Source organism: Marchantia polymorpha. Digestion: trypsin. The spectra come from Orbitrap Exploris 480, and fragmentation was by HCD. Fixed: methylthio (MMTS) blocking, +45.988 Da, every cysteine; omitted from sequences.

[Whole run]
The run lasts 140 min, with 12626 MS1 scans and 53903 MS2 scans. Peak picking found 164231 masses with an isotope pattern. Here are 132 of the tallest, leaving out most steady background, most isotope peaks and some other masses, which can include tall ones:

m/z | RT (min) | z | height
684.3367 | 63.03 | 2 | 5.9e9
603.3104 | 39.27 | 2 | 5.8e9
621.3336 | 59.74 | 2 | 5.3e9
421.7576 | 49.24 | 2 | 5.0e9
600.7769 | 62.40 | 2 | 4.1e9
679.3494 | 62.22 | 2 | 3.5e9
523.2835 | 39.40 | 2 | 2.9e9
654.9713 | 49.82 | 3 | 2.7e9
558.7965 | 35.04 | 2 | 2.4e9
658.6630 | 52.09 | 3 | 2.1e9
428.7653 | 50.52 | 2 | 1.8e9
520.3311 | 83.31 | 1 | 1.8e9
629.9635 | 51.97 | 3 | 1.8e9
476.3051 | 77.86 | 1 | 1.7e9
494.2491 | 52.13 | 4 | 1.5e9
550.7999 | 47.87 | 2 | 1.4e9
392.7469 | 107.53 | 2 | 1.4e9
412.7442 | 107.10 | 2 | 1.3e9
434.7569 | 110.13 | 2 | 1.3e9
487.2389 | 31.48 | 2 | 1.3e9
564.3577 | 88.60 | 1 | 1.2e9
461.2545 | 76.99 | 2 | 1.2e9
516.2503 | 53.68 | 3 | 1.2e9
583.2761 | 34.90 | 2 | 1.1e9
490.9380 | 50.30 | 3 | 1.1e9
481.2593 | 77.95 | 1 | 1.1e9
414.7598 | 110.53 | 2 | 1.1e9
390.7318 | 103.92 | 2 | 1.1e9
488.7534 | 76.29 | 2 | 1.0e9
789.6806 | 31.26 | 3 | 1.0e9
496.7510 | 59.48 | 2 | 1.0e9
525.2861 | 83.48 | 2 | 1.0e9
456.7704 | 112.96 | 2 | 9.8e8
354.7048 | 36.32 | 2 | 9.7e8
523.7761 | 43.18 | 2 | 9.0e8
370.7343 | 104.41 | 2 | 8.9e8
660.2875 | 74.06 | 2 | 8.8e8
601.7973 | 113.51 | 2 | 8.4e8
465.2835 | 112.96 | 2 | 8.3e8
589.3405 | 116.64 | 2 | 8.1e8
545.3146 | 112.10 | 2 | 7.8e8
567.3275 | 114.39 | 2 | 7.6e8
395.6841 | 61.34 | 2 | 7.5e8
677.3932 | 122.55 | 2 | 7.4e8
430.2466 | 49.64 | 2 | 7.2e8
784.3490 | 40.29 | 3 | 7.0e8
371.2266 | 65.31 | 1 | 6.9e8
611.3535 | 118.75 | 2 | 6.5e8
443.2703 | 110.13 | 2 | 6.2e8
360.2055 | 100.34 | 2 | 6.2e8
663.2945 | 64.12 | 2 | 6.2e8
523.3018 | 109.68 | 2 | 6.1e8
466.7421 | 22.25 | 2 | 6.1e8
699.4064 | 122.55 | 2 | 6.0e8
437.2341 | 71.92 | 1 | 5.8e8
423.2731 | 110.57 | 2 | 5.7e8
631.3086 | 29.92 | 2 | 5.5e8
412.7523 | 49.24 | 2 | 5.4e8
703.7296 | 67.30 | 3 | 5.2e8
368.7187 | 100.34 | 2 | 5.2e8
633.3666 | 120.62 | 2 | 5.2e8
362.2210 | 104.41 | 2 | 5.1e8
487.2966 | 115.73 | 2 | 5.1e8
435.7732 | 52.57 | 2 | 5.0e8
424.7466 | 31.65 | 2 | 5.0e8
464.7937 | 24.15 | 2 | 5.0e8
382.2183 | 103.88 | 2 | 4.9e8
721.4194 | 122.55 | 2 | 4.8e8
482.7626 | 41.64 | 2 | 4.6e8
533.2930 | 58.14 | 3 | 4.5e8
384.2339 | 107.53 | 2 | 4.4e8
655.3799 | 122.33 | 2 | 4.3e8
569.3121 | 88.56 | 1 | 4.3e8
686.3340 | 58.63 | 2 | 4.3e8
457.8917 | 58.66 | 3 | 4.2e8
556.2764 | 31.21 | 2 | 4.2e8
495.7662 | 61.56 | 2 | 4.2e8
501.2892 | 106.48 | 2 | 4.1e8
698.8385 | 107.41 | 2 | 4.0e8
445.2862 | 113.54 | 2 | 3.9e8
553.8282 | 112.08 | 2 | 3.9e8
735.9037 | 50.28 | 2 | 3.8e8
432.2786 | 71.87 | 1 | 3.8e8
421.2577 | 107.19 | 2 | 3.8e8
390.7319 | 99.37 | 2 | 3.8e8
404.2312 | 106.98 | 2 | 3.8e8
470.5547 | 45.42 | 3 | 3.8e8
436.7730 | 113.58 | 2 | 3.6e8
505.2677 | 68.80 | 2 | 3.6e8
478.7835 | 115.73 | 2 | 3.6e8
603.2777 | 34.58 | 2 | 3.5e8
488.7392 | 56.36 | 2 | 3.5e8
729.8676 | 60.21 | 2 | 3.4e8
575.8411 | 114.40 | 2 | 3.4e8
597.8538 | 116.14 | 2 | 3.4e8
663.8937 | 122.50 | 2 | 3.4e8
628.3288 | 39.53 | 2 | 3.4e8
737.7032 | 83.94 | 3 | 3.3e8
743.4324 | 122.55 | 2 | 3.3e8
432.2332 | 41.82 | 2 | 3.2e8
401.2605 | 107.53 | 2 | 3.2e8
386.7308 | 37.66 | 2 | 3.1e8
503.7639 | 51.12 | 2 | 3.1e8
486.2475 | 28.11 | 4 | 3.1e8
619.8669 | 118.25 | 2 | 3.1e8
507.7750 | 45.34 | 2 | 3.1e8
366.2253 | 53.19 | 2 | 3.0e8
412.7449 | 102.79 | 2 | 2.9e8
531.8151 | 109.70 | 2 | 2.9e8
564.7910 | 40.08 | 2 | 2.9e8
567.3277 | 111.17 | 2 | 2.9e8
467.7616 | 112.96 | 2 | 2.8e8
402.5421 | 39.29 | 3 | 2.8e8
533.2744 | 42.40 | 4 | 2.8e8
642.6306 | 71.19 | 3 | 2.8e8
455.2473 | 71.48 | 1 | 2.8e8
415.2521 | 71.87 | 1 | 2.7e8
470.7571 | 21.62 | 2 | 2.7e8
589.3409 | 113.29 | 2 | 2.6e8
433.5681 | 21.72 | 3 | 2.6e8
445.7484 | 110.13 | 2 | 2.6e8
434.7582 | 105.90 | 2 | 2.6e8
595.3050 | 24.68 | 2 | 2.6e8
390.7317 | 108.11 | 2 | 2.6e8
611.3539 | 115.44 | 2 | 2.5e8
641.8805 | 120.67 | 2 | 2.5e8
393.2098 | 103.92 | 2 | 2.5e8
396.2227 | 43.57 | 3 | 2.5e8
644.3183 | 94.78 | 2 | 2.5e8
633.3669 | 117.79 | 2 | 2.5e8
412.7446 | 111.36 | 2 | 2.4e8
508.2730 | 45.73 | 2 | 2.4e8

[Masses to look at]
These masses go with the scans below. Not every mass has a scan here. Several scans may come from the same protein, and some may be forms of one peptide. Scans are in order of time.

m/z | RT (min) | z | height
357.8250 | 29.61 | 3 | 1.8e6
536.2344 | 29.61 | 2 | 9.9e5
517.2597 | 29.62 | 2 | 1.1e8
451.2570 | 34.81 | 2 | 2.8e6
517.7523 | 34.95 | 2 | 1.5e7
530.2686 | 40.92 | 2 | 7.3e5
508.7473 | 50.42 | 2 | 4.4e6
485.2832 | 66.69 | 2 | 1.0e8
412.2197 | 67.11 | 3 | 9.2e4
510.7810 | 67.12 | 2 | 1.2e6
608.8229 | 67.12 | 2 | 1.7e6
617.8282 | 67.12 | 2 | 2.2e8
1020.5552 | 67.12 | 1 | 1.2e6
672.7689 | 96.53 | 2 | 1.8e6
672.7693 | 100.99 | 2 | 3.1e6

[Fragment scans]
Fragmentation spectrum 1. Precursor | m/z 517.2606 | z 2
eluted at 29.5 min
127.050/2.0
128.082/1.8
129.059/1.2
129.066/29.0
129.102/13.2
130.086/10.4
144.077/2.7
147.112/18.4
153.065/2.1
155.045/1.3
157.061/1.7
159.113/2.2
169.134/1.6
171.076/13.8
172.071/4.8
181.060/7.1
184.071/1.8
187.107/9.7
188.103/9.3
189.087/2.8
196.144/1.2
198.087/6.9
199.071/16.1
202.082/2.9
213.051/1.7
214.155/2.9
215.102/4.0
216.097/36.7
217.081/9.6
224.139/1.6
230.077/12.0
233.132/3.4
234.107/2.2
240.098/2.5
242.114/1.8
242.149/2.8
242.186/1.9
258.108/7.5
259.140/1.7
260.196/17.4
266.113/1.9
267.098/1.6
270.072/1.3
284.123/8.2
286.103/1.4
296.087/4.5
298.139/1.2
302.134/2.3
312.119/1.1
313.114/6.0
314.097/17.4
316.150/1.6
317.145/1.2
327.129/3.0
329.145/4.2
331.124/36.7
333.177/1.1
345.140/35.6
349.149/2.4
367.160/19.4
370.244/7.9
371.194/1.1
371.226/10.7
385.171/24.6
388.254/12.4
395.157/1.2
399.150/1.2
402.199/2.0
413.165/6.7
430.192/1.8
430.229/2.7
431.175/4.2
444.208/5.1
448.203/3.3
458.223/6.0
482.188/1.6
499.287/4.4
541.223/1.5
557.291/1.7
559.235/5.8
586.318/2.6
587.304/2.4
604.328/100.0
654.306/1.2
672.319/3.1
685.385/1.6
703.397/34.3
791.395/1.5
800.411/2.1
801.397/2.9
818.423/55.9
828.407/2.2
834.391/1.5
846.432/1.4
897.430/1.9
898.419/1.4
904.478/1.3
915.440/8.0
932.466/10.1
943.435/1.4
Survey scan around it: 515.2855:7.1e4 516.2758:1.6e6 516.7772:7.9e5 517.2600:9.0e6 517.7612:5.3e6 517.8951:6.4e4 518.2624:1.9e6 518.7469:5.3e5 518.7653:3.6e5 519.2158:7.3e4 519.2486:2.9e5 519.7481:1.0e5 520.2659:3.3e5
Shortlist:
  TNDVSEQIK (99%)
From: Uncharacterized protein (AXG93_773s1860, A0A176WCI0)
Marked peaks: y1-H2O 129.10; y1-NH3 130.09; y1 147.11; VS-CO internal 159.11; VS internal 187.11; a2 188.10; SE-CO internal 189.09; b2-H2O 198.09; b2-NH3 199.07; ND-CO internal 202.08; QI-CO internal 214.16; DV internal 215.10; b2 216.10; SE internal 217.08; ND internal 230.08; EQ-H2O internal 240.10; QI internal 242.15; y2-H2O 242.19; EQ internal 258.11; y2 260.20; DVS-H2O internal 284.12; VSE-H2O internal 298.14; DVS internal 302.13; b3-H2O 313.11; b3-NH3 314.10; VSE internal 316.15; SEQ-H2O internal 327.13; NDV internal 329.15; b3 331.12; SEQ internal 345.14; y3-H2O 370.24; EQI internal 371.19; y3-NH3 371.23; y3 388.25; a4 402.20; b4-NH3 413.17; b4 430.19; DVSE internal 431.18; VSEQ internal 444.21; y8-NH3++ 458.22; y4-H2O 499.29; y5-H2O 586.32; y5-NH3 587.30; y5 604.33; y6-H2O 685.39; y6 703.40; y7-H2O 800.41; y7-NH3 801.40; y7 818.42; y8-NH3 915.44; y8 932.47

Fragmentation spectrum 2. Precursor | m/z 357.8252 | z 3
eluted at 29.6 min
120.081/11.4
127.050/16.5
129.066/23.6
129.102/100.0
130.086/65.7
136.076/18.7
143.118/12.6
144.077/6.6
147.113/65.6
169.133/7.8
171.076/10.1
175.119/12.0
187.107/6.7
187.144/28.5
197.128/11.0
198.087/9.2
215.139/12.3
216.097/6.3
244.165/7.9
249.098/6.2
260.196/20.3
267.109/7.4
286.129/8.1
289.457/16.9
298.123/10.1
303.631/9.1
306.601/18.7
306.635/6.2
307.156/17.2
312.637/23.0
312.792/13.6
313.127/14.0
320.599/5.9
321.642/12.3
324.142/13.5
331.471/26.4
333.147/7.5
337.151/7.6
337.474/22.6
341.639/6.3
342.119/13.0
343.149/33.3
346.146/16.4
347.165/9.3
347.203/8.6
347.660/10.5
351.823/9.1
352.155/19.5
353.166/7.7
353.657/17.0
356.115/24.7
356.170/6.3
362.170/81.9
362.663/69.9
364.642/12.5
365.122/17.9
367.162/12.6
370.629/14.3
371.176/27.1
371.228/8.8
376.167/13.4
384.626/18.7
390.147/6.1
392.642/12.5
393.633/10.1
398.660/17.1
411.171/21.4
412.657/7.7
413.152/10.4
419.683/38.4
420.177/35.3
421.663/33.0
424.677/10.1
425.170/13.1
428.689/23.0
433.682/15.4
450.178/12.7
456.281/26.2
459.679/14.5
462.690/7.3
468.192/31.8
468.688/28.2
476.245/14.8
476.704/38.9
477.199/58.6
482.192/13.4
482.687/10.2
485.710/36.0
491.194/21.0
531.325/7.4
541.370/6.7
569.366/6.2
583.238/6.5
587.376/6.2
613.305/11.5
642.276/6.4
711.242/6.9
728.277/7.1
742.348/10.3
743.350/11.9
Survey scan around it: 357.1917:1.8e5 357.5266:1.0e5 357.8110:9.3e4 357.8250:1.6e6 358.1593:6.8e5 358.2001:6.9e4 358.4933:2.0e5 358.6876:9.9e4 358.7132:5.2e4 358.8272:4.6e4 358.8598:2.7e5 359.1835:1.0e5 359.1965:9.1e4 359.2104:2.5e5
Compared with scan 1, this peptide measures about 37.95 Da heavier. Shared peaks include that scan's b2, y1 and y2. Moved by the same mass: scan 1's y5 to 642.28.
Shortlist:
  TNDVSEQIK + a calcium ion in place of two protons (+37.947 Da) (site open) (90%)
From: Uncharacterized protein (AXG93_773s1860, A0A176WCI0)
Marked peaks: y1-H2O 129.10; y1-NH3 130.09; y1 147.11; b2-H2O 198.09; b2 216.10; y2 260.20; y7+++ 286.13; y5-H2O++ 312.64; y5-NH3++ 313.13; y5++ 321.64; y8+++ 324.14; parent-H2O+++ 351.82; y6-H2O++ 362.17; y6-NH3++ 362.66; y6++ 371.18; y3-NH3 371.23; y7-H2O++ 419.68; y7-NH3++ 420.18; y7++ 428.69; y8-H2O++ 476.70; y8-NH3++ 477.20; y8++ 485.71; y5 642.28

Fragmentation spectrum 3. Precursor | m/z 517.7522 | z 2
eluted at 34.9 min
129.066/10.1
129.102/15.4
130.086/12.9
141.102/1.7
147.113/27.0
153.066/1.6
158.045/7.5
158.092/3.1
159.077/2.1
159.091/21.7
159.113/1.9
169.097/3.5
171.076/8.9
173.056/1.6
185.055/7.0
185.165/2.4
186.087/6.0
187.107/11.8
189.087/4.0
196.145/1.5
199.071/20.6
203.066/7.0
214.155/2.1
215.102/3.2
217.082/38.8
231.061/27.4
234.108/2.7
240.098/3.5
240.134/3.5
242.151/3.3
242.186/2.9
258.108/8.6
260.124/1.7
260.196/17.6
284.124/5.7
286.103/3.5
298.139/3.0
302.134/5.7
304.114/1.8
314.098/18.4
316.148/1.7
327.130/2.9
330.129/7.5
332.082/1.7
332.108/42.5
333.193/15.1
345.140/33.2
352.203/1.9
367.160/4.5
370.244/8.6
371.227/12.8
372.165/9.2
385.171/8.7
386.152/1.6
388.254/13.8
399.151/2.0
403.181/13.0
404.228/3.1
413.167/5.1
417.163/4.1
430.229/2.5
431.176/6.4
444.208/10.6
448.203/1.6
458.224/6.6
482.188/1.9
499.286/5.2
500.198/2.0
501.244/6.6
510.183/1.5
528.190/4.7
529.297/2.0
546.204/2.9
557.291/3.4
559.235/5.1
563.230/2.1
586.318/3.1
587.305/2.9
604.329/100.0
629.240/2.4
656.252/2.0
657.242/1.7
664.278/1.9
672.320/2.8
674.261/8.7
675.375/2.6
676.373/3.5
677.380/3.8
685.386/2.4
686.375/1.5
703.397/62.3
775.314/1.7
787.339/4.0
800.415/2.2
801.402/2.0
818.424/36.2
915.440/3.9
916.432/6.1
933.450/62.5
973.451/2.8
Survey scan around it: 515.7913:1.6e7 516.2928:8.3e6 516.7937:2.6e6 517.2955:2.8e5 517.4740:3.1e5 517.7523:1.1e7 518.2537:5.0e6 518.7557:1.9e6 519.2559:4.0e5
Compared with scan 1, this peptide measures about 0.98 Da heavier. Recurring here: scan 1's y1, y2, y3, y5, y6 and y7. Moved by the same mass: scan 1's b2 to 217.08, b3 to 332.11, b4 to 431.18, y8 to 933.45.
Shortlist:
  TN[+0.9840]DVSEQIK (99%)
From: Uncharacterized protein (AXG93_773s1860, A0A176WCI0)
Marked peaks: y1-H2O 129.10; y1-NH3 130.09; y1 147.11; VS-CO internal 159.11; VS-H2O internal 169.10; VS internal 187.11; a2 189.09; b2-H2O 199.07; N[+0.9840]D-CO internal 203.07; QI-CO internal 214.16; DV internal 215.10; b2 217.08; N[+0.9840]D internal 231.06; EQ-H2O internal 240.10; QI internal 242.15; y2-H2O 242.19; EQ internal 258.11; y2 260.20; DVS-H2O internal 284.12; VSE-H2O internal 298.14; DVS internal 302.13; a3 304.11; b3-H2O 314.10; VSE internal 316.15; SEQ-H2O internal 327.13; N[+0.9840]DV internal 330.13; b3 332.11; SEQ internal 345.14; y6++ 352.20; y3-H2O 370.24; y3-NH3 371.23; y3 388.25; a4 403.18; b4-H2O 413.17; N[+0.9840]DVS internal 417.16; b4 431.18; VSEQ internal 444.21; y8-H2O++ 458.22; y4-H2O 499.29; b5-H2O 500.20; y5-H2O 586.32; y5-NH3 587.31; y5 604.33; b6-H2O 629.24; y6-H2O 685.39; y6-NH3 686.38; y6 703.40; b7 775.31; y7-H2O 800.42; y7-NH3 801.40; y7 818.42; y8-H2O 915.44; y8-NH3 916.43; y8 933.45

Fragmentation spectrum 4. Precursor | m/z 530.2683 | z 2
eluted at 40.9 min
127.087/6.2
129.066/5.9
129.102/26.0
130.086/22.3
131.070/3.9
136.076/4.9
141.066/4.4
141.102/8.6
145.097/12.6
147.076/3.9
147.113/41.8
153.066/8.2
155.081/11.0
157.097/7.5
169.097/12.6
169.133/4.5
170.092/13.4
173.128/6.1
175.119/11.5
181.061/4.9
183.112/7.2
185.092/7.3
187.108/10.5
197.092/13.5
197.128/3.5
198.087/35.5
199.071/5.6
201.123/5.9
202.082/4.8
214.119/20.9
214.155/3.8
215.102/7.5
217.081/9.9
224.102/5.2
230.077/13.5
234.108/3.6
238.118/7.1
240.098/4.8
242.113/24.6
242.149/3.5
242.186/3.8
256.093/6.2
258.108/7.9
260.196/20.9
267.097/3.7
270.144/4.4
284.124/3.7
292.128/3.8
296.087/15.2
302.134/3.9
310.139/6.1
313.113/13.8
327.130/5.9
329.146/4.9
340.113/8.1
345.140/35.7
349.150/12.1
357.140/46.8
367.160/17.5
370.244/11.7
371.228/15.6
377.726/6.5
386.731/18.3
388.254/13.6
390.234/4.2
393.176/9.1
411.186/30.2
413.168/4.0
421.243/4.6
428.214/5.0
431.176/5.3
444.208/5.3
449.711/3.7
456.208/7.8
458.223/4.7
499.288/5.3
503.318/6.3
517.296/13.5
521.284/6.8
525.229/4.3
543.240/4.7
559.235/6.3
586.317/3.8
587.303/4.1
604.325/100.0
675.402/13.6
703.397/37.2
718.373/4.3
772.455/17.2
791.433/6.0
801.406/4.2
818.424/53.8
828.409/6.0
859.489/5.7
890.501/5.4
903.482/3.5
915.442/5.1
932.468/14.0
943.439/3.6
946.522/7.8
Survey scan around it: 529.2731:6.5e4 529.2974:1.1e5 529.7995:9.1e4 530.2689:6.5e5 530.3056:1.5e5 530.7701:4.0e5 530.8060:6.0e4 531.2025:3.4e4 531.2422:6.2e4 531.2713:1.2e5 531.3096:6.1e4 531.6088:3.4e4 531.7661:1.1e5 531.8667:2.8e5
Against scan 1, the neutral mass is about 26.02 Da heavier. Shared peaks include that scan's y1, y2, y3, y5, y6, y7 and y8. Shifted by that mass: that scan's b2 to 242.11, b3 to 357.14, b4 to 456.21.
Shortlist:
  [+26.0157]-TNDVSEQIK (90%)
From: Uncharacterized protein (AXG93_773s1860, A0A176WCI0)
Marked peaks: y1-H2O 129.10; y1-NH3 130.09; y1 147.11; VS-H2O internal 169.10; VS internal 187.11; SE-H2O internal 199.07; ND-CO internal 202.08; a2 214.12; QI-CO internal 214.16; DV internal 215.10; SE internal 217.08; b2-H2O 224.10; ND internal 230.08; EQ-H2O internal 240.10; b2 242.11; QI internal 242.15; y2-H2O 242.19; EQ internal 258.11; y2 260.20; DVS-H2O internal 284.12; DVS internal 302.13; SEQ-H2O internal 327.13; a3 329.15; b3-NH3 340.11; SEQ internal 345.14; b3 357.14; y3-H2O 370.24; y3-NH3 371.23; y3 388.25; a4 428.21; DVSE internal 431.18; VSEQ internal 444.21; b4 456.21; y8-NH3++ 458.22; y4-H2O 499.29; y4 517.30; b5-H2O 525.23; b5 543.24; y5-H2O 586.32; y5-NH3 587.30; y5 604.33; y6 703.40; y7 818.42; y8-NH3 915.44; y8 932.47

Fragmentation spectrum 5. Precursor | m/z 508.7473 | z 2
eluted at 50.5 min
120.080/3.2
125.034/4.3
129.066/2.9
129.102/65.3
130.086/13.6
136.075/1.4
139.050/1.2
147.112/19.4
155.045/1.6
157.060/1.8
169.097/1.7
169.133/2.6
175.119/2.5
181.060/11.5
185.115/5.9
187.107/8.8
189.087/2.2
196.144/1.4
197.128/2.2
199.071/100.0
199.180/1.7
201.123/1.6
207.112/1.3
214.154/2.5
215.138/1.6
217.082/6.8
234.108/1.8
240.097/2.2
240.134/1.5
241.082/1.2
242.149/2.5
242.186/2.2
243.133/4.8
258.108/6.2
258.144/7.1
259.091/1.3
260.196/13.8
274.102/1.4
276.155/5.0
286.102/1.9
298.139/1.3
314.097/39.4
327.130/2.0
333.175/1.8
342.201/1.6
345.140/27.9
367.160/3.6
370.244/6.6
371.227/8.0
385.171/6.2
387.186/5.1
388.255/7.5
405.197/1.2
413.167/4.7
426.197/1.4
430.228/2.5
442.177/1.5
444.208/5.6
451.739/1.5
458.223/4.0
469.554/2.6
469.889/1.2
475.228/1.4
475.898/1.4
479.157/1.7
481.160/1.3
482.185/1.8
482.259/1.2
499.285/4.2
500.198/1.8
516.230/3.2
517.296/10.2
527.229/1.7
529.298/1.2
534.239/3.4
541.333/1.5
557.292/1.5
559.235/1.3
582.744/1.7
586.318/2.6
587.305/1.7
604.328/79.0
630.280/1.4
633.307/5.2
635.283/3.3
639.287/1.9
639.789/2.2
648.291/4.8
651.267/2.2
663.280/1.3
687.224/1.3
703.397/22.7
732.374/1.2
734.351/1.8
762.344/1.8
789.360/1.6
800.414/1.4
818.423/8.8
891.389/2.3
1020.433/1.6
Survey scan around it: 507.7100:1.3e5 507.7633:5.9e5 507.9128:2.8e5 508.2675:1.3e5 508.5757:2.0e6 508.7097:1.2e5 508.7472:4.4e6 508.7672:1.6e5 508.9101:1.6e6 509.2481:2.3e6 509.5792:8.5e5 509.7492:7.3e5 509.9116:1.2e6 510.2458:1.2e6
Compared with scan 1, the neutral mass is about 17.03 Da lighter. The peaks in common include that scan's y1, y2, y3, y5, y6 and y7. Shifted by that mass: scan 1's b2 to 199.07, b3 to 314.10, b4 to 413.17.
Shortlist:
  TN[-17.0265]DVSEQIK (75%)
From: Uncharacterized protein (AXG93_773s1860, A0A176WCI0), if the peptide is right
Marked peaks: y1-H2O 129.10; y1-NH3 130.09; y1 147.11; VS-H2O internal 169.10; b2-H2O 181.06; VS internal 187.11; SE-CO internal 189.09; b2 199.07; QI-CO internal 214.15; SE internal 217.08; EQ-H2O internal 240.10; QI internal 242.15; y2-H2O 242.19; EQ internal 258.11; y2 260.20; a3 286.10; b3 314.10; SEQ-H2O internal 327.13; SEQ internal 345.14; y3-H2O 370.24; y3-NH3 371.23; a4 385.17; y3 388.26; b4 413.17; VSEQ internal 444.21; y8++ 458.22; b5-H2O 482.19; y4-H2O 499.29; b5 500.20; y4 517.30; y5-H2O 586.32; y5-NH3 587.31; y5 604.33; y6 703.40; y7-H2O 800.41; y7 818.42

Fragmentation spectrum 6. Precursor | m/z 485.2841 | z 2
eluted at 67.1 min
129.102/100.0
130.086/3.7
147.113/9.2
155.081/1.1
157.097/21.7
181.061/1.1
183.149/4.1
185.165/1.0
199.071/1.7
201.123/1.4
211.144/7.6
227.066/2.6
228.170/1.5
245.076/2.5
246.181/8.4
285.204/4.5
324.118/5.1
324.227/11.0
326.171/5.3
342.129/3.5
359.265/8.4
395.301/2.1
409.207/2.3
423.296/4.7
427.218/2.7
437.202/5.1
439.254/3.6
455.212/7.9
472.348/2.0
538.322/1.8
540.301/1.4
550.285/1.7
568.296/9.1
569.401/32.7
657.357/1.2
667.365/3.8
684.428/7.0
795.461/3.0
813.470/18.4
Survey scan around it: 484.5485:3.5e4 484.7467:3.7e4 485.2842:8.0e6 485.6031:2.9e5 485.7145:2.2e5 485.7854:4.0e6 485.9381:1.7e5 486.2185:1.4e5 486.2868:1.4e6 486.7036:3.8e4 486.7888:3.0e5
Shortlist:
  GVEDPLLVK (99%)
From: Uncharacterized protein (AXG93_773s1860, A0A176WCI0)
Marked peaks: a2 129.10; y1-NH3 130.09; y1 147.11; b2 157.10; PL-CO internal 183.15; PL internal 211.14; ED-H2O internal 227.07; y2-H2O 228.17; ED internal 245.08; y2 246.18; y5++ 285.20; EDP-H2O internal 324.12; PLL internal 324.23; DPL internal 326.17; EDP internal 342.13; y3 359.27; PLLV internal 423.30; DPLL internal 439.25; EDPL internal 455.21; y4 472.35; y5 569.40; y6 684.43; y7-H2O 795.46; y7 813.47

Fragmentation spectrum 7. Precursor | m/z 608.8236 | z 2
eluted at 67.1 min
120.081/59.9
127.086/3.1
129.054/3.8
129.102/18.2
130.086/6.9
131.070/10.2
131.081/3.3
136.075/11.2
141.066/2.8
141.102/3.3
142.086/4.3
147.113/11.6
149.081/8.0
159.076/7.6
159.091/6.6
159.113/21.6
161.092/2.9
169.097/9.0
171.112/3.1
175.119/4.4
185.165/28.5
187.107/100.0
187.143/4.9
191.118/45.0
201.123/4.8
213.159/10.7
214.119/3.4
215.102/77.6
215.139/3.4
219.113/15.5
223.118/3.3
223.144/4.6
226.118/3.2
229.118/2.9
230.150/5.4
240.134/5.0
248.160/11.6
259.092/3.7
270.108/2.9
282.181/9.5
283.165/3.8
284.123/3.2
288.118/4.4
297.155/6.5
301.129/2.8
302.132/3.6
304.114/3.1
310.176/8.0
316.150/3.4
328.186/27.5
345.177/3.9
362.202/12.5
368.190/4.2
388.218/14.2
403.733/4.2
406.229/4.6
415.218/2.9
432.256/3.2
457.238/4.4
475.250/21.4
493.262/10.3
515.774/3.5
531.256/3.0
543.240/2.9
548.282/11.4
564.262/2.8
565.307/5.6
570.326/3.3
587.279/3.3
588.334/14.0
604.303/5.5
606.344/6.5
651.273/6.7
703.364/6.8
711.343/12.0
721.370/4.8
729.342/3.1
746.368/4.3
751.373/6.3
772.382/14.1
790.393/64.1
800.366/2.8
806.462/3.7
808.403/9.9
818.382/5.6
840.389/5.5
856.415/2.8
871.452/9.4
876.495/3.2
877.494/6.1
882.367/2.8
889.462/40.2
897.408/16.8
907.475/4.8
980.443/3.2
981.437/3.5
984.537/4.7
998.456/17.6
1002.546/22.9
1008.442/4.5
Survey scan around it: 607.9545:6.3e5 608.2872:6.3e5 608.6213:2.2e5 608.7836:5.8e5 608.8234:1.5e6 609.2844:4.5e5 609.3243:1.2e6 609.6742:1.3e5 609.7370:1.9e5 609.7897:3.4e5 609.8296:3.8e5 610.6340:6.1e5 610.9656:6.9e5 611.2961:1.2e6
Shortlist: no confident match

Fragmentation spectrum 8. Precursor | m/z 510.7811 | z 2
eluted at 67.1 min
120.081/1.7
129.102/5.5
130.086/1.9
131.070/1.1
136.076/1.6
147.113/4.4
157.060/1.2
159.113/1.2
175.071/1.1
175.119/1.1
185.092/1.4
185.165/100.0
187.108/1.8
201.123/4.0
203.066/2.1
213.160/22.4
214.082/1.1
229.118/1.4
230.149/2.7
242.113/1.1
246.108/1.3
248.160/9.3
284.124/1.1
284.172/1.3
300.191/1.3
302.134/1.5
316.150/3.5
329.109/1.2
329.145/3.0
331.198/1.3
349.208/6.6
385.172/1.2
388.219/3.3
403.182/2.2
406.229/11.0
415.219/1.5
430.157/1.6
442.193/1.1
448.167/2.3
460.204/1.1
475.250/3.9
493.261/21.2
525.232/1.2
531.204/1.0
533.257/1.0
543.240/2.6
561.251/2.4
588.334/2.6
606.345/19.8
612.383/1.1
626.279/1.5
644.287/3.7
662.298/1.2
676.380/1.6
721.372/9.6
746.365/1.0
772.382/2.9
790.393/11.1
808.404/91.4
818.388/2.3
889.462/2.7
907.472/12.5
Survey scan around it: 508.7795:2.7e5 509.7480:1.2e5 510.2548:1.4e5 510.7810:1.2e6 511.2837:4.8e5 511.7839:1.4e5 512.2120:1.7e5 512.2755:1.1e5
Shortlist:
  LVSDISGTTK (99%)
From: Uncharacterized protein (AXG93_773s1860, A0A176WCI0)
Marked peaks: y1-H2O 129.10; y1-NH3 130.09; y1 147.11; VS-CO internal 159.11; SD-CO internal 175.07; a2 185.17; VS internal 187.11; IS internal 201.12; SD internal 203.07; b2 213.16; DI internal 229.12; y2-H2O 230.15; SGT internal 246.11; y2 248.16; VSD-H2O internal 284.12; b3 300.19; VSD internal 302.13; SDI internal 316.15; y3-H2O 331.20; y3 349.21; y4-H2O 388.22; SDIS internal 403.18; y4 406.23; b4 415.22; y5-H2O 475.25; y5 493.26; y6-H2O 588.33; y6 606.35; y7 721.37; y8-H2O 790.39; y8 808.40; y9-H2O 889.46; y9 907.47

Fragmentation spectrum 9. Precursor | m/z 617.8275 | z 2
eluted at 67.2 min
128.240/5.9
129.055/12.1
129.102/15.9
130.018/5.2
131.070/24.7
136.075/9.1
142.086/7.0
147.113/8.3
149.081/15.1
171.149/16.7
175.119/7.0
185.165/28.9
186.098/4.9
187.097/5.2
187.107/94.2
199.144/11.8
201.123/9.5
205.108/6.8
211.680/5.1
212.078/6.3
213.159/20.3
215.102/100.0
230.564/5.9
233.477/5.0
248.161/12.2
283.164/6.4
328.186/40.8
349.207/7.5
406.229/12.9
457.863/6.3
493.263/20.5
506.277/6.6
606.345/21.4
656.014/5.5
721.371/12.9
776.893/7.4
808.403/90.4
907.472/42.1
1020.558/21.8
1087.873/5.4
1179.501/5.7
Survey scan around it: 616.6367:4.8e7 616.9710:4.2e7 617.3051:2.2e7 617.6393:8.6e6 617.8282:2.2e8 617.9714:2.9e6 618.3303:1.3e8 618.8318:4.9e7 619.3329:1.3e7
Against scan 8, this peptide measures about 214.09 Da heavier. The two peak together, so the shorter may have broken off the longer in the ion source. The peaks in common include scan 8's y2, y3, y4, y5, y6, y7, y8 and y9.
Shortlist:
  DVLVSDISGTTK (99%)
From: Uncharacterized protein (AXG93_773s1860, A0A176WCI0)
Marked peaks: y1-H2O 129.10; y1 147.11; VL-CO internal 185.17; a2 187.11; IS internal 201.12; VL internal 213.16; b2 215.10; y2 248.16; b3 328.19; y3 349.21; y4 406.23; y5 493.26; y6 606.35; y7 721.37; y8 808.40; y9 907.47; y10 1020.56

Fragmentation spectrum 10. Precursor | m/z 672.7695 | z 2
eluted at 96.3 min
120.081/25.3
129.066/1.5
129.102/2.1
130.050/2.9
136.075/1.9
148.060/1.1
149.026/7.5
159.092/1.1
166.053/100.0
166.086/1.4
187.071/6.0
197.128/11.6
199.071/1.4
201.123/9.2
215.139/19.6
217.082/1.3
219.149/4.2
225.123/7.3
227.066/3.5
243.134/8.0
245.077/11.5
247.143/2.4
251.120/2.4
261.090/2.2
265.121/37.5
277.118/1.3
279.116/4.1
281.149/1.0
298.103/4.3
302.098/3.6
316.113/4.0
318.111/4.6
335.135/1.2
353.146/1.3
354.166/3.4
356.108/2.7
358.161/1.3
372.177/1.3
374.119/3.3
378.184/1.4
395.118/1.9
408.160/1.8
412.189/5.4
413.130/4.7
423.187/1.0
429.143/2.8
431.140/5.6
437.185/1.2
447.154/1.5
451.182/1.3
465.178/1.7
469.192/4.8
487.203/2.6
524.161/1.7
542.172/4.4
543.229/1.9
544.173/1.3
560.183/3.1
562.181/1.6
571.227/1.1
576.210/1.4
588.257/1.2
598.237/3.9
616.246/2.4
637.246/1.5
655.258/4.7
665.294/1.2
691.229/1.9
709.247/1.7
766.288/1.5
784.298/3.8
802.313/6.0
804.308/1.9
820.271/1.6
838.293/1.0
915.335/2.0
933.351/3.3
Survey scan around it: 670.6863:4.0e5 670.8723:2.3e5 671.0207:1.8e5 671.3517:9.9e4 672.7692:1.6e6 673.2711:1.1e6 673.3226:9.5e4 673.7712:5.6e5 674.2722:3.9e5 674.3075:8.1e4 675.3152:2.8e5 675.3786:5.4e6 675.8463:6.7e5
Shortlist:
  ELEDEGEMFVM[+15.9949] (99%)
From: Uncharacterized protein (AXG93_773s1860, A0A176WCI0)
Marked peaks: imm F 120.08; y1 166.05; EG internal 187.07; y2-CH4SO 201.12; a2 215.14; ED-CO internal 217.08; FV-CO internal 219.15; b2-H2O 225.12; ED-H2O internal 227.07; b2 243.13; ED internal 245.08; FV internal 247.14; MF-CO internal 251.12; EM internal 261.09; y2 265.12; MF internal 279.12; EGE-H2O internal 298.10; DEG internal 302.10; EGE internal 316.11; GEM internal 318.11; b3-H2O 354.17; EDE-H2O internal 356.11; LED internal 358.16; b3 372.18; EDE internal 374.12; MFV internal 378.18; EMF internal 408.16; y3 412.19; EDEG internal 431.14; EGEM internal 447.15; GEMF internal 465.18; b4-H2O 469.19; b4 487.20; y4 543.23; b5-H2O 598.24; b5 616.25; b6-H2O 655.26; y6-CH4SO 665.29; b7-H2O 784.30; b7 802.31; b8-H2O 915.34; b8 933.35

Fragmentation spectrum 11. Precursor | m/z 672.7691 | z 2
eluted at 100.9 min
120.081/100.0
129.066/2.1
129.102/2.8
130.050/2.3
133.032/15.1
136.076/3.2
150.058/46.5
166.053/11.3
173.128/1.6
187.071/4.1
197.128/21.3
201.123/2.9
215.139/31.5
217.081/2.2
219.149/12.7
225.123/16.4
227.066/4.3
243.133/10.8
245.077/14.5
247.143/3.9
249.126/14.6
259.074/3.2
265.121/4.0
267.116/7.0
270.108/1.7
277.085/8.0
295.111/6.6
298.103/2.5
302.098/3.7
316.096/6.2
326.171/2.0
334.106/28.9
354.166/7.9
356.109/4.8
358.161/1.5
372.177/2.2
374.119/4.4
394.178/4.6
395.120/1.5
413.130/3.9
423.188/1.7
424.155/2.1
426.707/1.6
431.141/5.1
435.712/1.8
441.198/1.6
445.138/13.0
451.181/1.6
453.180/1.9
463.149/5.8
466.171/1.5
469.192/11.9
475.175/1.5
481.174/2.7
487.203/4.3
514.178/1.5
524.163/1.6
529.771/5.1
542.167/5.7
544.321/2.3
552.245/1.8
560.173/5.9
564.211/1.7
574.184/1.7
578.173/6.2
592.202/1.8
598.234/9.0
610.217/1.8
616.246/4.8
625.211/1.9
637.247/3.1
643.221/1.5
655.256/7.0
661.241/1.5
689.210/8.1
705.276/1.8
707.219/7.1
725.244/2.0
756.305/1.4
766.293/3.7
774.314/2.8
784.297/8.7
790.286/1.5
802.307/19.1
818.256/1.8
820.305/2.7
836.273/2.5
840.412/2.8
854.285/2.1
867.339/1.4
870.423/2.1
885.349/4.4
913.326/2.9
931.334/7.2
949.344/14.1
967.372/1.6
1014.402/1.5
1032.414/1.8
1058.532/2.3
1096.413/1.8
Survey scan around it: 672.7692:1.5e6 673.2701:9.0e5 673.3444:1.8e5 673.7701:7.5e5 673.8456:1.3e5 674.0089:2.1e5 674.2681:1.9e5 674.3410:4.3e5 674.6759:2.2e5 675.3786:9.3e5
The same precursor as scan 10, but 5 min later. A modification may sit on another residue here, which would move the fragments between the two sites. Recurring here: that scan's b2, b3, b4, b5 and b7.
Shortlist:
  ELEDEGEM[+15.9949]FVM (99%)
From: Uncharacterized protein (AXG93_773s1860, A0A176WCI0)
Marked peaks: imm F 120.08; y1 150.06; EG internal 187.07; a2 215.14; ED-CO internal 217.08; FV-CO internal 219.15; b2-H2O 225.12; ED-H2O internal 227.07; b2 243.13; ED internal 245.08; FV internal 247.14; y2 249.13; EM[+15.9949]-H2O internal 259.07; M[+15.9949]F-CO internal 267.12; EM[+15.9949] internal 277.09; M[+15.9949]F internal 295.11; DEG internal 302.10; GEM[+15.9949]-H2O internal 316.10; GEM[+15.9949] internal 334.11; b3-H2O 354.17; EDE-H2O internal 356.11; LED internal 358.16; b3 372.18; EDE internal 374.12; M[+15.9949]FV internal 394.18; EM[+15.9949]F internal 424.16; EDEG internal 431.14; EGEM[+15.9949] internal 463.15; b4-H2O 469.19; GEM[+15.9949]F internal 481.17; b4 487.20; b5-H2O 598.23; b5 616.25; b6-H2O 655.26; a7 774.31; b7-H2O 784.30; b7 802.31; b8-CH4SO 885.35; b8-H2O 931.33; b8 949.34; b9-CH4SO 1032.41; b9 1096.41

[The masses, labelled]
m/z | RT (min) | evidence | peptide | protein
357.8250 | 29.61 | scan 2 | TNDVSEQIK with a calcium ion in place of two protons (+37.947 Da) (unlocalised) | Uncharacterized protein (A0A176WCI0)
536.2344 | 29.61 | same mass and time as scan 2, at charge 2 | TNDVSEQIK plus a calcium ion in place of two protons (+37.947 Da), site not determined | Uncharacterized protein (A0A176WCI0)
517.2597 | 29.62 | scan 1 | TNDVSEQIK | Uncharacterized protein (A0A176WCI0)
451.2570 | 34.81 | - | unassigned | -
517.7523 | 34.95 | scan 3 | TN[+0.9840]DVSEQIK | Uncharacterized protein (A0A176WCI0)
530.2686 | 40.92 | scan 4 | [+26.0157]-TNDVSEQIK | Uncharacterized protein (A0A176WCI0)
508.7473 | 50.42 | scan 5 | TN[-17.0265]DVSEQIK (uncertain) | Uncharacterized protein (A0A176WCI0), if the peptide is right
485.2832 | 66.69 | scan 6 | GVEDPLLVK | Uncharacterized protein (A0A176WCI0)
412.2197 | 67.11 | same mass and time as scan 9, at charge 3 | DVLVSDISGTTK | Uncharacterized protein (A0A176WCI0)
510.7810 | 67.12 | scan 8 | LVSDISGTTK | Uncharacterized protein (A0A176WCI0)
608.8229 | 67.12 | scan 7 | unassigned | -
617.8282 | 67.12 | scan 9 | DVLVSDISGTTK | Uncharacterized protein (A0A176WCI0)
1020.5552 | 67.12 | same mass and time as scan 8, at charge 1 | LVSDISGTTK | Uncharacterized protein (A0A176WCI0)
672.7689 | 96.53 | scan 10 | ELEDEGEMFVM[+15.9949] | Uncharacterized protein (A0A176WCI0)
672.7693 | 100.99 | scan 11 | ELEDEGEM[+15.9949]FVM | Uncharacterized protein (A0A176WCI0)

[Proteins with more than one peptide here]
- Scans 1, 2, 3, 4, 6, 8, 9, 10 and 11: 5 peptides of Uncharacterized protein (AXG93_773s1860, A0A176WCI0). These scans cover residues 4-21 and 26-48 of its 400 residues. Scan 5 may belong here too.